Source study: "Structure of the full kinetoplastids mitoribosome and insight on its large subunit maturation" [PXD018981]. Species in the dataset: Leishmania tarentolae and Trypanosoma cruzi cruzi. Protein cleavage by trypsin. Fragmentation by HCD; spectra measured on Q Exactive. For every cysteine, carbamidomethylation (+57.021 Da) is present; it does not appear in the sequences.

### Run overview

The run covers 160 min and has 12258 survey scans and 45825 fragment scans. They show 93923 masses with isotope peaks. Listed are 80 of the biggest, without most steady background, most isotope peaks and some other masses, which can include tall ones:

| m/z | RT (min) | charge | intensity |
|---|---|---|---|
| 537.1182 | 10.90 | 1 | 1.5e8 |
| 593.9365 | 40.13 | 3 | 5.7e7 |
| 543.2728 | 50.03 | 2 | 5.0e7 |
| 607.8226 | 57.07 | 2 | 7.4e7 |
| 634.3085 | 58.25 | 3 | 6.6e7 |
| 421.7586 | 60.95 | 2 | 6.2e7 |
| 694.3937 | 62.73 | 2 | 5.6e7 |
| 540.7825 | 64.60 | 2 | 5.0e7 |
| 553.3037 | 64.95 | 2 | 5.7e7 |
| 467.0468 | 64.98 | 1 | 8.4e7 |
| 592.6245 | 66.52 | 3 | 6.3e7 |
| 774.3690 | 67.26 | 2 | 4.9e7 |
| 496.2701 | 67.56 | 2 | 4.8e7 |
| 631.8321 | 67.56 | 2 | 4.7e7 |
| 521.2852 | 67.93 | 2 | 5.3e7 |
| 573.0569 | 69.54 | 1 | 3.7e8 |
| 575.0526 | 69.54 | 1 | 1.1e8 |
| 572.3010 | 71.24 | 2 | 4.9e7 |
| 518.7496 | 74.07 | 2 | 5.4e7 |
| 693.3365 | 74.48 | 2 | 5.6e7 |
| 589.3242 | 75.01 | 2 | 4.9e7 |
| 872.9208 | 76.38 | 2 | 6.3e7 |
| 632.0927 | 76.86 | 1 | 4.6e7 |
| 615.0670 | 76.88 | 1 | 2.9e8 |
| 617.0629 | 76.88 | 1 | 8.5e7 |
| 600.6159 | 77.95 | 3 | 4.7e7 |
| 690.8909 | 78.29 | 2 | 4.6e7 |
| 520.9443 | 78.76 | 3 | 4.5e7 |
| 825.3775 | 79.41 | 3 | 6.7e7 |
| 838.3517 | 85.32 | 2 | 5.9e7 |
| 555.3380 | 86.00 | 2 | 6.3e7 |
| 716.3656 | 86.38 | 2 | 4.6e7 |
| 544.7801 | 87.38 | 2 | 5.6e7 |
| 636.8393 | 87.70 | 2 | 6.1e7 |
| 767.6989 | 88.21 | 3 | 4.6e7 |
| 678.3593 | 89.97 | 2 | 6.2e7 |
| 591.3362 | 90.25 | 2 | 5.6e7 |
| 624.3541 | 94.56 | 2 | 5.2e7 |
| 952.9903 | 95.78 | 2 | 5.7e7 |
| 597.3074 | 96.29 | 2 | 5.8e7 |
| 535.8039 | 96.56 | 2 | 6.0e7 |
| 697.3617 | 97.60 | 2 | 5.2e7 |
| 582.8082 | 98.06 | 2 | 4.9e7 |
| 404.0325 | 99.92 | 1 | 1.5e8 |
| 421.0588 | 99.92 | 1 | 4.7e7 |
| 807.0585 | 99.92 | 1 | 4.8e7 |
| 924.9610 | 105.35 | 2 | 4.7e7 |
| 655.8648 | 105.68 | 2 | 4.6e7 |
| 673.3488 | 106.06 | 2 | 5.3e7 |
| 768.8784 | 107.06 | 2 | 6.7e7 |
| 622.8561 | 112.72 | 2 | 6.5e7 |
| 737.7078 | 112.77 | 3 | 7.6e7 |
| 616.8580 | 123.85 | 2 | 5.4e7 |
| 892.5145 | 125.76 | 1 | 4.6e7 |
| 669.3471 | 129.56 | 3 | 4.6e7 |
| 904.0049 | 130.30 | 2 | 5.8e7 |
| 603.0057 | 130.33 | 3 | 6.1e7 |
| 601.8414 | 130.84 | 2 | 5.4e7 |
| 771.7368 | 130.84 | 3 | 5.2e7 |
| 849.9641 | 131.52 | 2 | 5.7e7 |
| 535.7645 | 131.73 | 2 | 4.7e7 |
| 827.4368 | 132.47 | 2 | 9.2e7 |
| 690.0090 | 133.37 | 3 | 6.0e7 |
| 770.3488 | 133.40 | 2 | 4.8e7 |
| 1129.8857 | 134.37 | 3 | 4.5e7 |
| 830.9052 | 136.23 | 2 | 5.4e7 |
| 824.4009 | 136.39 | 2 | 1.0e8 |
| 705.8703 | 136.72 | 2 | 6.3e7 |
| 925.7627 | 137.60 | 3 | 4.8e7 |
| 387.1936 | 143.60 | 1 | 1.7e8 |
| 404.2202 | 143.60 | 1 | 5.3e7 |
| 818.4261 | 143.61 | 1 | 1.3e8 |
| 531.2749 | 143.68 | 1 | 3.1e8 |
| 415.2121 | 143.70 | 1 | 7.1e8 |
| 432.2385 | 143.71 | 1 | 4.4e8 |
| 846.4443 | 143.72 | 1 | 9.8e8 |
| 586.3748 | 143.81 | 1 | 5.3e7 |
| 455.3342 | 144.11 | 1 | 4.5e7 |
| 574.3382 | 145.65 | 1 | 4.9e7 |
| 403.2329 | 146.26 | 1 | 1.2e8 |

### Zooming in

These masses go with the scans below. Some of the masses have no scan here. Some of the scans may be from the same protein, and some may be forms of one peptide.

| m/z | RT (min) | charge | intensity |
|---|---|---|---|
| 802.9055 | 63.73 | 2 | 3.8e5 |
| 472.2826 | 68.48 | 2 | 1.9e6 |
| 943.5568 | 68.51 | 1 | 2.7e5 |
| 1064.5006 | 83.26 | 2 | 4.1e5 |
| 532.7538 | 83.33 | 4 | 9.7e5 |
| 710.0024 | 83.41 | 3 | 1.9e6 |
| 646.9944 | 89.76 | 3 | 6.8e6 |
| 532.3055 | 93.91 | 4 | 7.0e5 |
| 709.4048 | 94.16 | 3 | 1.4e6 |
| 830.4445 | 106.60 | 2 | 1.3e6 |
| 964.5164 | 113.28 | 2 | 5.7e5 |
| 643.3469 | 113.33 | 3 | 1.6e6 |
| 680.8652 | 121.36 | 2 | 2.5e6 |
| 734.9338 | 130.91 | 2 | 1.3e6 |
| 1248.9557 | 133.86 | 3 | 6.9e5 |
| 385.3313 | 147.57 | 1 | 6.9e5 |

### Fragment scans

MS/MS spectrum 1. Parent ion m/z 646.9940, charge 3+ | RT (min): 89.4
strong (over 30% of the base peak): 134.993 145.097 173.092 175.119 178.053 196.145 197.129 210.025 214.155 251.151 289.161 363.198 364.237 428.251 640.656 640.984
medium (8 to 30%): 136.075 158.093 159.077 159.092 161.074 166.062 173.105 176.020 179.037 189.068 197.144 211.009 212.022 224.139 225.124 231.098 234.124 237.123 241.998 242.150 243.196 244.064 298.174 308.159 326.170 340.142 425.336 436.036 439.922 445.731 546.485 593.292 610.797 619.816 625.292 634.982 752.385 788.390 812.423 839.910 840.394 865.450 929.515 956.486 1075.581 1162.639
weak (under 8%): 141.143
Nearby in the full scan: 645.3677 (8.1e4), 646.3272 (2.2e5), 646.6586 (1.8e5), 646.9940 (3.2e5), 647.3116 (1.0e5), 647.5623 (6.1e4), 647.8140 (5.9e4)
Peak assignments: -
Peptide matches: unknown

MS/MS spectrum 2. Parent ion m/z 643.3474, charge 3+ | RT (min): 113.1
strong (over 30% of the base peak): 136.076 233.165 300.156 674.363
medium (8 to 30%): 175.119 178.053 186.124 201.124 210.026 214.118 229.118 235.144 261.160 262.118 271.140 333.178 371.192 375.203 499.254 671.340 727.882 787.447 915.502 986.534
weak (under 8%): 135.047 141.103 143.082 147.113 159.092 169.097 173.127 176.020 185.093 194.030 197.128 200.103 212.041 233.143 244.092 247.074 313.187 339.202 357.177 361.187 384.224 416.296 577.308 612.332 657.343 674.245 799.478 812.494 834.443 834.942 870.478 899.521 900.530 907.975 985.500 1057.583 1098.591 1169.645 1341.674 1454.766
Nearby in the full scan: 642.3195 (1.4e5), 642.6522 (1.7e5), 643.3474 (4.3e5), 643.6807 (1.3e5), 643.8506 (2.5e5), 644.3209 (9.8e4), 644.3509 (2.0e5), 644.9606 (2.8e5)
Peak assignments: 147.113 (y1 +K), 333.178 (y3 +GE), 870.478 (y8), 985.500 (y9 +D), 1098.591 (y10 +I), 1341.674 (y13 +GDA), 671.340 (y13^2+), 1454.766 (y14 +L), 727.882 (y14^2+), 834.443 (y16^2+ +NV), 907.975 (y17^2+ +F), 261.160 (b2 +IF), 375.203 (b3 +N), 233.165 (a2), 244.092 (int. GDA), 357.177 (int. IDQ), 361.187 (int. FNV), 384.224 (int. NVLG), 834.942 (y16^2+ M+1)
Peptide matches: {"IFNVLGDAIDQRGPVGEK": "99%"}
Likely interfering peptide: DLAAQIPPTFGR (2+, m/z 643.35): 175.119 (y1), 229.118 (b2), 300.156 (b3), 371.192 (b4), 499.254 (b5), 577.308 (y5), 612.332 (b6), 674.363 (y6), 787.447 (y7), 915.502 (y8), 1057.583 (y10)

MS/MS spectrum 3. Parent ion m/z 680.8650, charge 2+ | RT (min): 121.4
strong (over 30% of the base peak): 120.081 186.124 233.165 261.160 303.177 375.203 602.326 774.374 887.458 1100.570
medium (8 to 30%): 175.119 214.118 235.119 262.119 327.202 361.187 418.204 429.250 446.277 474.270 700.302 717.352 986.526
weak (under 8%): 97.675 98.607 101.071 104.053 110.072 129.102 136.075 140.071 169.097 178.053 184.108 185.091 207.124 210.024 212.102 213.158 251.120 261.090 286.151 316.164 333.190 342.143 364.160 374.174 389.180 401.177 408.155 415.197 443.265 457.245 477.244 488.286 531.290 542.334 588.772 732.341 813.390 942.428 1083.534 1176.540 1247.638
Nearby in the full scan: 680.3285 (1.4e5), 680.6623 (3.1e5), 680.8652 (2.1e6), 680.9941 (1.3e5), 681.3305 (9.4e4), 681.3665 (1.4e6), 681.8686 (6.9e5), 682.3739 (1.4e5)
Compared with scan 2, this peptide measures about 567.30 Da lighter. The peaks in common include that scan's b2 and b3. Moved by the same mass: scan 2's y8 to 303.177 (y2 here), y9 to 418.204 (y3 here), y10 to 531.290 (y4 here), y13 to 774.374 (y7 here), y14 to 887.458 (y8 here).
Peak assignments: 175.119 (y1 +R), 303.177 (y2 +Q), 418.204 (y3 +D), 531.290 (y4 +I), 602.326 (y5 +A), 717.352 (y6 +D), 774.374 (y7 +G), 887.458 (y8 +L), 986.526 (y9 +V), 1100.570 (y10 +N), 1247.638 (y11 +F), 261.160 (b2 +IF), 375.203 (b3 +N), 474.270 (b4 +V), 286.151 (y2-NH3), 401.177 (y3-NH3), 1083.534 (y10-NH3), 457.245 (b4-NH3), 233.165 (a2), 446.277 (a4), 186.124 (int. NV-CO), 213.158 (int. VL), 214.118 (int. NV), 262.119 (int. FN), 327.202 (int. NVL), 361.187 (int. FNV), 101.071 (immonium Q), 120.081 (immonium F)
Peptide matches: {"IFNVLGDAIDQR": "99%"}
Likely interfering peptide: QTFMELLPHEIPHCMR (3+, m/z 680.33): 700.302 (y5), 813.390 (y6), 942.428 (y7), 1176.540 (y9)

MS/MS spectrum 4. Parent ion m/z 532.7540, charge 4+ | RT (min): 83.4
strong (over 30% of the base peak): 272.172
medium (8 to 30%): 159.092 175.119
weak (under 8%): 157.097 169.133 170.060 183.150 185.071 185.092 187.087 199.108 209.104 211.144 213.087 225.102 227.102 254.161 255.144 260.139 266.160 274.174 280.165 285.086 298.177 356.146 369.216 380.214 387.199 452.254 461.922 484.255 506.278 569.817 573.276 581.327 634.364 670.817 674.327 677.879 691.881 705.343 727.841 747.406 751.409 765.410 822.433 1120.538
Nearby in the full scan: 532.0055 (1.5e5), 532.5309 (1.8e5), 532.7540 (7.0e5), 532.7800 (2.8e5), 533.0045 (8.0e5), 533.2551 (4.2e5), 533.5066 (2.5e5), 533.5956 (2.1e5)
Peak assignments: 175.119 (y1 +R), 272.172 (y2 +P), 387.199 (y3 +D), 573.276 (y4 +W), 674.327 (y5 +T), 185.092 (b2 +SP), 298.177 (b3 +L), 369.216 (b4 +A), 506.278 (b5 +H), 634.364 (b6 +K), 765.410 (b7 +M), 1120.538 (b10 +PEE), 670.817 (b12^2+ +YG), 727.841 (b13^2+ +N), 254.161 (y2-H2O), 255.144 (y2-NH3), 280.165 (b3-H2O), 747.406 (b7-H2O), 157.097 (a2), 183.150 (int. PL-CO), 199.108 (int. PE-CO), 209.104 (int. AH), 211.144 (int. PL), 213.087 (int. DP), 227.102 (int. PE), 266.160 (int. HK), 356.146 (int. PEE), 159.092 (immonium W)
Peptide matches: {"SPLAHKMPEEYGNTWDPR": "99%"}

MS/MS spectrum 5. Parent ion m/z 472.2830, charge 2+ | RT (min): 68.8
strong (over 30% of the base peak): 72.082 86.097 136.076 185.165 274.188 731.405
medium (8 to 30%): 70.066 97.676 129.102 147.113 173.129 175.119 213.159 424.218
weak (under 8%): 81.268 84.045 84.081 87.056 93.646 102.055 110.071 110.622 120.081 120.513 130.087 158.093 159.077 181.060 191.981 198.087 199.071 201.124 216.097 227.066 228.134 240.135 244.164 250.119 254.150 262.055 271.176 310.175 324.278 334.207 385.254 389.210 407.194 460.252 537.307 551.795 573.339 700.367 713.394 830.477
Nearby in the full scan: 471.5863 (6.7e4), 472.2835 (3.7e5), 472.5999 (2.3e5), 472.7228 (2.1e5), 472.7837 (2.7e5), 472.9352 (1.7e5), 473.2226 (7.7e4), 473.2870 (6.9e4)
Peak assignments: 175.119 (y1 +R), 274.188 (y2 +V), 389.210 (y3 +D), 460.252 (y4 +A), 573.339 (y5 +I), 731.405 (y7 +GT), 830.477 (y8 +V), 213.159 (b2 +LV), 158.093 (y1-NH3), 713.394 (y7-H2O), 185.165 (a2), 159.077 (int. GT), 72.082 (immonium V), 86.097 (immonium L/I)
Peptide matches: {"LVGTIADVR": "99%"}

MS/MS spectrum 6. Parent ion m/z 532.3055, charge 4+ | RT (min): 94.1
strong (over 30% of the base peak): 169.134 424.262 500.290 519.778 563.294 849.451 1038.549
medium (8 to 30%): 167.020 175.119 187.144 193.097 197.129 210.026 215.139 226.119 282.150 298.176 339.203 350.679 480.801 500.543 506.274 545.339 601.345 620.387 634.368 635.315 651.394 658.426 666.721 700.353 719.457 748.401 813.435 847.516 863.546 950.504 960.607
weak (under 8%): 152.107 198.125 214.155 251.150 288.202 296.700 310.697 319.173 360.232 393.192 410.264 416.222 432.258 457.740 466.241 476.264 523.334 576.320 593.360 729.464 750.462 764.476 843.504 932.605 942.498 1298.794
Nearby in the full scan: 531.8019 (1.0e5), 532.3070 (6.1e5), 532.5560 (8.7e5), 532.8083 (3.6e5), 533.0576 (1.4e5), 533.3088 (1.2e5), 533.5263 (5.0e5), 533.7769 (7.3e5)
Peak assignments: 175.119 (y1 +R), 466.241 (y3 +YQ), 563.294 (y4 +P), 282.150 (y4^2+), 700.353 (y5 +H), 350.679 (y5^2+), 813.435 (y6 +L), 1038.549 (y8 +PQ), 519.778 (y8^2+), 576.320 (y9^2+ +L), 601.345 (y15^3+), 634.368 (y16^3+ +V), 666.721 (y17^3+ +P), 500.290 (y17^4+), 226.119 (b3 +GAP), 847.516 (b9), 424.262 (b9^2+), 593.360 (b12^2+ +QLP), 198.125 (a3), 169.134 (int. PV-CO), 197.129 (int. PV), 251.150 (int. LH), 339.203 (int. QLP), 476.264 (int. PQLH), 620.387 (int. PVARPV), 500.543 (y17^4+ M+1)
Peptide matches: {"GAPVARPVVQLPQLHPYQR": "95%"}

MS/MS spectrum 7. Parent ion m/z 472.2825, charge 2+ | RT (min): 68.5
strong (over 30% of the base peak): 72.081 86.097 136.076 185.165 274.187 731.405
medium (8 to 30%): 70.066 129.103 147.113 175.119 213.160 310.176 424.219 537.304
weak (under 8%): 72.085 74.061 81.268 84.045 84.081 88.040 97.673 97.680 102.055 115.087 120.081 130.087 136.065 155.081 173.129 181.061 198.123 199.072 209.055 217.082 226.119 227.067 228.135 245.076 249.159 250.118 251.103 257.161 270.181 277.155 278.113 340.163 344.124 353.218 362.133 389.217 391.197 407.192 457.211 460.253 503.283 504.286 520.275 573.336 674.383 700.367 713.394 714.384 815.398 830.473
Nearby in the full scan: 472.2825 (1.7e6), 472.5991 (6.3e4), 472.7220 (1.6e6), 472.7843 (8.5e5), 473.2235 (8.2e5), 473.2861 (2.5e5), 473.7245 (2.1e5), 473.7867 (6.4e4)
Same precursor as scan 5 and at about the same time. The peaks in common include scan 5's b2, y1, y2, y3, y4, y5, y7 and y8.
Peak assignments: 175.119 (y1 +R), 274.187 (y2 +V), 389.217 (y3 +D), 460.253 (y4 +A), 573.336 (y5 +I), 674.383 (y6 +T), 731.405 (y7 +G), 830.473 (y8 +V), 213.160 (b2 +LV), 270.181 (b3 +G), 257.161 (y2-NH3), 713.394 (y7-H2O), 714.384 (y7-NH3), 353.218 (b4-H2O), 185.165 (a2), 72.081 (immonium V), 74.061 (immonium T), 86.097 (immonium L/I), 88.040 (immonium D)
Peptide matches: {"LVGTIADVR": "99%"}
Likely interfering peptide: EDYLNYK (2+, m/z 472.72): 147.113 (y1), 245.076 (b2), 310.176 (y2), 424.219 (y3), 537.304 (y4), 700.367 (y5), 815.398 (y6)

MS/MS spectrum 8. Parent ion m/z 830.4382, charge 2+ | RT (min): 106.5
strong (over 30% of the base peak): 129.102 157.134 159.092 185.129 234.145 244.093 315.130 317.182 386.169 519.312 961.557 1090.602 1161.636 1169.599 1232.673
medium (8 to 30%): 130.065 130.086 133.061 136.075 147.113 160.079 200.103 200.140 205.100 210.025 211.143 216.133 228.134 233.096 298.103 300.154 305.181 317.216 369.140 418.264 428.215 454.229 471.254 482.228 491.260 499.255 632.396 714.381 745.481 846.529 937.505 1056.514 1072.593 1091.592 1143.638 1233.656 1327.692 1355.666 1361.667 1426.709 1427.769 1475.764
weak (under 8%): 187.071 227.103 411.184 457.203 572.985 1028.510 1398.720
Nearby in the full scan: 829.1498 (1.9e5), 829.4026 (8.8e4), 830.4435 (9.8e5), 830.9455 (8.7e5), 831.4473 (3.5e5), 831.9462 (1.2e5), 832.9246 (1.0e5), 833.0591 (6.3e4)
Peak assignments: 147.113 (y1 +K), 317.216 (y3 +GI), 418.264 (y4 +T), 519.312 (y5 +T), 632.396 (y6 +L), 745.481 (y7 +I), 846.529 (y8 +T), 961.557 (y9 +D), 1090.602 (y10 +E), 1161.636 (y11 +A), 1232.673 (y12 +A), 1475.764 (y14 +DQ), 185.129 (b2 +LA), 300.154 (b3 +D), 428.215 (b4 +Q), 499.255 (b5 +A), 129.102 (y1-H2O), 130.086 (y1-NH3), 1072.593 (y10-H2O), 1143.638 (y11-H2O), 411.184 (b4-NH3), 482.228 (b5-NH3), 157.134 (a2), 471.254 (a5), 187.071 (int. AD), 200.103 (int. QA), 244.093 (int. DQ), 315.130 (int. ADQ), 386.169 (int. ADQA)
Peptide matches: {"LADQAAEDTILTTGIK": "90%"}

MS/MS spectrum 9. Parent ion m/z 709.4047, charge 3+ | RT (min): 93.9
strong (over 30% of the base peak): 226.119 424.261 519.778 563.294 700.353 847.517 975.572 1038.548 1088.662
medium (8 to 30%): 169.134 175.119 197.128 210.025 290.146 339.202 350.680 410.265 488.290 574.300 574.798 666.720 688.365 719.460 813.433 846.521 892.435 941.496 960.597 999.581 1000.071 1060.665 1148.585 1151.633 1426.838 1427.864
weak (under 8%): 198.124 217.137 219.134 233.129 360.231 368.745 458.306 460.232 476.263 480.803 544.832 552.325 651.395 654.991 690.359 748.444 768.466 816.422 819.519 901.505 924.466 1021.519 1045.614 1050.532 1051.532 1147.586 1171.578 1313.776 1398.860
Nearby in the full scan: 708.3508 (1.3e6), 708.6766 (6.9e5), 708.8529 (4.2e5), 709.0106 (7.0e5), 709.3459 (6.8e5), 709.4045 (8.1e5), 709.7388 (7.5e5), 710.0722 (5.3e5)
The same neutral mass as scan 6, in a different charge state and at about the same time. Recurring here: that scan's y1, y4, y5, y5^2+, y6, y8, y8^2+ and y17^3+.
Peak assignments: 175.119 (y1 +R), 563.294 (y4 +PYQ), 700.353 (y5 +H), 350.680 (y5^2+), 813.433 (y6 +L), 941.496 (y7 +Q), 1038.548 (y8 +P), 519.778 (y8^2+), 1151.633 (y9 +L), 901.505 (y15^2+), 999.581 (y17^2+ +PV), 666.720 (y17^3+), 226.119 (b3 +GAP), 552.325 (b6 +VAR), 748.444 (b8 +PV), 847.517 (b9 +V), 424.261 (b9^2+), 975.572 (b10 +Q), 488.290 (b10^2+), 1088.662 (b11 +L), 544.832 (b11^2+), 1313.776 (b13 +PQ), 924.466 (y7-NH3), 1021.519 (y8-NH3), 198.124 (a3), 819.519 (a9), 1060.665 (a11), 169.134 (int. PV-CO), 197.128 (int. PV), 339.202 (int. QLP), 476.263 (int. PQLH)
Peptide matches: {"GAPVARPVVQLPQLHPYQR": "99%"}
Likely interfering peptide: YPQSWDTVPPHQPSRSEI (3+, m/z 708.68): 688.365 (y6), 816.422 (y7), 1050.532 (y9), 1147.586 (y10)

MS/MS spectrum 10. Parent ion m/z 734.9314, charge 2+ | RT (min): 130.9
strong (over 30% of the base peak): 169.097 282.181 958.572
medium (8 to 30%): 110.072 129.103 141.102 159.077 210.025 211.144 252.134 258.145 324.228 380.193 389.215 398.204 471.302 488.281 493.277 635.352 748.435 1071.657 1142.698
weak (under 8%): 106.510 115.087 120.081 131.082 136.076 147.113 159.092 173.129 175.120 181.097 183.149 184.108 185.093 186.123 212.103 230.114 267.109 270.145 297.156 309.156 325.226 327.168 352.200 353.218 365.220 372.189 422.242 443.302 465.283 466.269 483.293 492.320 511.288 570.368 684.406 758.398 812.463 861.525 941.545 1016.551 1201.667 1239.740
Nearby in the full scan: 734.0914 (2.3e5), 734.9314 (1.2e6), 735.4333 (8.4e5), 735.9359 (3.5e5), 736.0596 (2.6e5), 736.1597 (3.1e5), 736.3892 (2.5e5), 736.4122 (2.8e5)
Peak assignments: 147.113 (y1 +K), 389.215 (y3 +NQ), 488.281 (y4 +V), 635.352 (y5 +F), 748.435 (y6 +L), 861.525 (y7 +L), 958.572 (y8 +P), 1071.657 (y9 +L), 1142.698 (y10 +A), 1239.740 (y11 +P), 230.114 (b3 +AGT), 327.168 (b4 +P), 398.204 (b5 +A), 511.288 (b6 +L), 129.103 (y1-H2O), 258.145 (y2-NH3), 372.189 (y3-NH3), 941.545 (y8-NH3), 212.103 (b3-H2O), 309.156 (b4-H2O), 380.193 (b5-H2O), 493.277 (b6-H2O), 483.293 (a6), 131.082 (int. GT-CO), 141.102 (int. PA-CO), 159.077 (int. GT), 169.097 (int. PA), 183.149 (int. LP-CO), 211.144 (int. LP), 252.134 (int. TPA-H2O), 270.145 (int. TPA), 282.181 (int. PAL), 324.228 (int. LPL), 492.320 (int. PALPL), 570.368 (int. PLLFV), 684.406 (int. PLLFVN), 120.081 (immonium F)
Peptide matches: {"AGTPALPLLFVNQK": "99%"}

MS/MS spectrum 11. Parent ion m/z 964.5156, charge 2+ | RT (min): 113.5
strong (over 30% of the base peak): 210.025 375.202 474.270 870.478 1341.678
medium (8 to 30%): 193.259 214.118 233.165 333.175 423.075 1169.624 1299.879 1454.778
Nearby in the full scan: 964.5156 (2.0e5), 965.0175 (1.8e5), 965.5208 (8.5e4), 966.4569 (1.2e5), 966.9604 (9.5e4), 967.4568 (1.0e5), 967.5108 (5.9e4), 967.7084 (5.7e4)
Same neutral mass as scan 2, in a different charge state and at about the same time. Shared peaks include that scan's b3, y3, y8 and y13.
Peak assignments: 333.175 (y3 +GEK), 870.478 (y8), 1169.624 (y11 +AID), 1341.678 (y13 +GD), 375.202 (b3 +IFN), 474.270 (b4 +V), 233.165 (a2), 214.118 (int. NV)
Peptide matches: {"IFNVLGDAIDQRGPVGEK": "90%"}

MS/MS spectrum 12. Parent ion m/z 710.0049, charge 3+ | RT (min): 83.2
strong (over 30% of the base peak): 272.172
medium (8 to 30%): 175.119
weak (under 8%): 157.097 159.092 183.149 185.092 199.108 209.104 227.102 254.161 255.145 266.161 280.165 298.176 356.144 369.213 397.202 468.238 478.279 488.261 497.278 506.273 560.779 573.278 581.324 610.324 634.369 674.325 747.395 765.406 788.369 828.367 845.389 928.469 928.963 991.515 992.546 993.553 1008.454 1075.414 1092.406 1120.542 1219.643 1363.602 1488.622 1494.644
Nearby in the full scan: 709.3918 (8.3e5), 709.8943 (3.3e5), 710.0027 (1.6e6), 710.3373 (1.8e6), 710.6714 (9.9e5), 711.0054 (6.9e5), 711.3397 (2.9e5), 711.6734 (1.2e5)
The same neutral mass as scan 4, in a different charge state and at about the same time. The peaks in common include scan 4's b5, b6, b7, b10, y1, y2, y4 and y5.
Peak assignments: 175.119 (y1 +R), 272.172 (y2 +P), 573.278 (y4 +WD), 674.325 (y5 +T), 788.369 (y6 +N), 845.389 (y7 +G), 1008.454 (y8 +Y), 1363.602 (y11 +PEE), 1494.644 (y12 +M), 185.092 (b2 +SP), 298.176 (b3 +L), 369.213 (b4 +A), 506.273 (b5 +H), 634.369 (b6 +K), 765.406 (b7 +M), 1120.542 (b10 +PEE), 560.779 (b10^2+), 254.161 (y2-H2O), 255.145 (y2-NH3), 828.367 (y7-NH3), 280.165 (b3-H2O), 488.261 (b5-H2O), 747.395 (b7-H2O), 157.097 (a2), 478.279 (a5), 199.108 (int. PE-CO), 209.104 (int. AH), 227.102 (int. PE), 266.161 (int. HK), 356.144 (int. PEE), 397.202 (int. HKM), 468.238 (int. AHKM), 159.092 (immonium W)
Peptide matches: {"SPLAHKMPEEYGNTWDPR": "99%"}

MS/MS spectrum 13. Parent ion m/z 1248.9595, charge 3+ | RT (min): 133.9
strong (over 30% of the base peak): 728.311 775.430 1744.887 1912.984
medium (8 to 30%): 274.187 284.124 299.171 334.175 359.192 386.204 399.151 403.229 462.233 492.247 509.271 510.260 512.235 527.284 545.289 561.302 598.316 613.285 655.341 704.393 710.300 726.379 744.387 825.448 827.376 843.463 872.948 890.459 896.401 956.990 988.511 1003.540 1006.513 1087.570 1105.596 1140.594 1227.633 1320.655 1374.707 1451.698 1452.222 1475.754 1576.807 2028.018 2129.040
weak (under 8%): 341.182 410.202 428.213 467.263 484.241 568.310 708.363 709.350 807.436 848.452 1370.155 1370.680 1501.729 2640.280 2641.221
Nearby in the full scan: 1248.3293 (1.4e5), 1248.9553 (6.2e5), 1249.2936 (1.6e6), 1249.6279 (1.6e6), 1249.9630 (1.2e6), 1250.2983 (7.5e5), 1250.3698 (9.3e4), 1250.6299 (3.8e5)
Peak assignments: 403.229 (y3 +LDR), 704.393 (y6 +TTV), 775.430 (y7 +A), 890.459 (y8 +D), 1003.540 (y9 +L), 1140.594 (y10 +H), 1227.633 (y11 +S), 1374.707 (y12 +F), 1475.754 (y13 +T), 1576.807 (y14 +T), 1744.887 (y16 +PA), 872.948 (y16^2+), 1912.984 (y18 +PA), 956.990 (y18^2+), 2028.018 (y19 +D), 2129.040 (y20 +T), 2640.280 (y25), 1320.655 (y25^2+), 1370.155 (y26^2+ +V), 1451.698 (y27^2+ +Y), 359.192 (b4), 545.289 (b6 +SV), 744.387 (b8 +QA), 843.463 (b9 +V), 1006.513 (b10 +Y), 1105.596 (b11 +V), 386.204 (y3-NH3), 341.182 (b4-H2O), 428.213 (b5-H2O), 527.284 (b6-H2O), 655.341 (b7-H2O), 726.379 (b8-H2O), 825.448 (b9-H2O), 988.511 (b10-H2O), 1087.570 (b11-H2O), 1370.680 (b14-H2O), 284.124 (int. PAD), 299.171 (int. VQA), 334.175 (int. AVY), 399.151 (int. PADD), 462.233 (int. QAVY), 512.235 (int. PADDI), 613.285 (int. PADDIT)
Peptide matches: {"GSITSVQAVYVPADDITDPAPATTFSHLDATTVLDR": "99%"}

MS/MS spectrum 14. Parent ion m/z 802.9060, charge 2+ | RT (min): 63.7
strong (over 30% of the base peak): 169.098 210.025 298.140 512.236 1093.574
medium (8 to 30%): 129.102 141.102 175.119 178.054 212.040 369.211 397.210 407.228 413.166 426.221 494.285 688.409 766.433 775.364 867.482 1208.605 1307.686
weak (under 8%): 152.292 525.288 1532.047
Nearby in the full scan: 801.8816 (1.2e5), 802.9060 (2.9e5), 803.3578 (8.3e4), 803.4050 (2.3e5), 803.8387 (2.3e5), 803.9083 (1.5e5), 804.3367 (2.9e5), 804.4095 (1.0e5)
Peak assignments: -
Peptide matches: none found

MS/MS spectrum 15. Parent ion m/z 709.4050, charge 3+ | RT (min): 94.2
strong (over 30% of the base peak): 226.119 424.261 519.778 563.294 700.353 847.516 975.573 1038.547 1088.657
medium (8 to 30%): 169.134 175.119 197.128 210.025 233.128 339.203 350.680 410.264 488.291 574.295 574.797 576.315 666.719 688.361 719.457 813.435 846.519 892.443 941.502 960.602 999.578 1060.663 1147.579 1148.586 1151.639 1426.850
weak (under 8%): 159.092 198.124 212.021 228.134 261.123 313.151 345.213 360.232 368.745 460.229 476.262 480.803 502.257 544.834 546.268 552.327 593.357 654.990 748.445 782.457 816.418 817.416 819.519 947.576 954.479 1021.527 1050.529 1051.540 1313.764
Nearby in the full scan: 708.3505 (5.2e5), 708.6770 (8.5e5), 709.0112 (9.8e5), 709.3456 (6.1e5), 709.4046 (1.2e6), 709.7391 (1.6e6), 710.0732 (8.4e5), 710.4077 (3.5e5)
Same neutral mass as scan 6, at another charge and at about the same time. Recurring here: that scan's y4, y5, y5^2+, y6, y8, y8^2+, y9^2+ and y17^3+.
Peak assignments: 175.119 (y1 +R), 563.294 (y4 +PYQ), 700.353 (y5 +H), 350.680 (y5^2+), 813.435 (y6 +L), 941.502 (y7 +Q), 1038.547 (y8 +P), 519.778 (y8^2+), 1151.639 (y9 +L), 576.315 (y9^2+), 999.578 (y17^2+), 666.719 (y17^3+), 226.119 (b3 +GAP), 552.327 (b6 +VAR), 748.445 (b8 +PV), 847.516 (b9 +V), 424.261 (b9^2+), 975.573 (b10 +Q), 488.291 (b10^2+), 1088.657 (b11 +L), 544.834 (b11^2+), 593.357 (b12^2+ +P), 1313.764 (b13 +Q), 1426.850 (b14 +L), 782.457 (b15^2+ +H), 546.268 (y4-NH3), 1021.527 (y8-NH3), 198.124 (a3), 819.519 (a9), 947.576 (a10), 1060.663 (a11), 169.134 (int. PV-CO), 197.128 (int. PV), 228.134 (int. VQ), 339.203 (int. QLP), 476.262 (int. PQLH)
Peptide matches: {"GAPVARPVVQLPQLHPYQR": "99%"}
Likely interfering peptide: YPQSWDTVPPHQPSRSEI (3+, m/z 708.68): 261.123 (b2), 688.361 (y6), 816.418 (y7), 1050.529 (y9), 1147.579 (y10)

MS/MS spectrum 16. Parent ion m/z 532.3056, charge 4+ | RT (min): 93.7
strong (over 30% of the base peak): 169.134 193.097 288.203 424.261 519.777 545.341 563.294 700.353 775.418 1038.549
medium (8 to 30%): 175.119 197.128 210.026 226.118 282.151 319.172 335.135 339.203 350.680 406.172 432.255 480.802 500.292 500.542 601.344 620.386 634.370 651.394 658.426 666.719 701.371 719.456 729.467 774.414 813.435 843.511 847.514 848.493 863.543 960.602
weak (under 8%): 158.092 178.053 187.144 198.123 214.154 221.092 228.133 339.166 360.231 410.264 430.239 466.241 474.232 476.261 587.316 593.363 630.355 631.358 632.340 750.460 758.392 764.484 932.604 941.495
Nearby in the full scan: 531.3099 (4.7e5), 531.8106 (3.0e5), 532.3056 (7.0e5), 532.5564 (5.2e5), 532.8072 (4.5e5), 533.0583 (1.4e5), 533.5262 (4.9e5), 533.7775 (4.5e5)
Same neutral mass as scan 15, at another charge. The peaks in common include scan 15's y4, y5, y5^2+, y6, y7, y8, y8^2+ and y17^3+.
Peak assignments: 175.119 (y1 +R), 466.241 (y3 +YQ), 563.294 (y4 +P), 282.151 (y4^2+), 700.353 (y5 +H), 350.680 (y5^2+), 813.435 (y6 +L), 941.495 (y7 +Q), 1038.549 (y8 +P), 519.777 (y8^2+), 601.344 (y15^3+), 634.370 (y16^3+ +V), 666.719 (y17^3+ +P), 500.292 (y17^4+), 226.118 (b3 +GAP), 847.514 (b9), 424.261 (b9^2+), 593.363 (b12^2+ +QLP), 158.092 (y1-NH3), 198.123 (a3), 339.203 (int. QLP), 476.261 (int. PQLH), 620.386 (int. PVARPV), 500.542 (y17^4+ M+1)
Peptide matches: {"GAPVARPVVQLPQLHPYQR": "95%"}

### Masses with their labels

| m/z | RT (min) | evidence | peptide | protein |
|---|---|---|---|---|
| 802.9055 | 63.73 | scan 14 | no label | - |
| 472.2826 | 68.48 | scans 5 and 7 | LVGTIADVR | Thioredoxin-like protein (A0A640KIY4) |
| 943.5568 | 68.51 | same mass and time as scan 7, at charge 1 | LVGTIADVR | Thioredoxin-like protein (A0A640KIY4) |
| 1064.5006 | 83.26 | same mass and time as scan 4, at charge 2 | SPLAHKMPEEYGNTWDPR | Uncharacterized protein (A0A640KQ02) |
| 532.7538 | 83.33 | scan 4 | SPLAHKMPEEYGNTWDPR | Uncharacterized protein (A0A640KQ02) |
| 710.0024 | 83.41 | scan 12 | SPLAHKMPEEYGNTWDPR | Uncharacterized protein (A0A640KQ02) |
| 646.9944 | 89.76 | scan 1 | no label | - |
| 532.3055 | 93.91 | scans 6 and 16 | GAPVARPVVQLPQLHPYQR | Thioredoxin-like protein (A0A640KIY4) |
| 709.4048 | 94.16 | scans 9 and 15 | GAPVARPVVQLPQLHPYQR | Thioredoxin-like protein (A0A640KIY4) |
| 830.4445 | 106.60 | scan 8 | LADQAAEDTILTTGIK | ATP synthase subunit beta (A0A2V2WKF5) |
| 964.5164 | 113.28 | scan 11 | IFNVLGDAIDQRGPVGEK | ATP synthase subunit beta (A0A2V2WKF5) |
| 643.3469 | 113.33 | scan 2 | IFNVLGDAIDQRGPVGEK | ATP synthase subunit beta (A0A2V2WKF5) |
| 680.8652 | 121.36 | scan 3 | IFNVLGDAIDQR | ATP synthase subunit beta (A0A2V2WKF5) |
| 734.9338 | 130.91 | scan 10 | AGTPALPLLFVNQK | Thioredoxin-like protein (A0A640KIY4) |
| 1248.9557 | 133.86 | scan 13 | GSITSVQAVYVPADDITDPAPATTFSHLDATTVLDR | ATP synthase subunit beta (A0A2V2WKF5) |
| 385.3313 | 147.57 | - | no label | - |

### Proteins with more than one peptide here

- Scans 2, 3, 8, 11 and 13: 4 peptides of ATP synthase subunit beta (C3747_137g85, A0A2V2WKF5, Trypanosoma cruzi). These scans cover residues 118-135, 147-162 and 325-360 of its 518 residues.
- Scans 5, 6, 7, 9, 10, 15 and 16: 3 peptides of Thioredoxin-like protein (LtaPh_2608400, A0A640KIY4). These scans cover residues 78-100 and 150-168 of its 171 residues.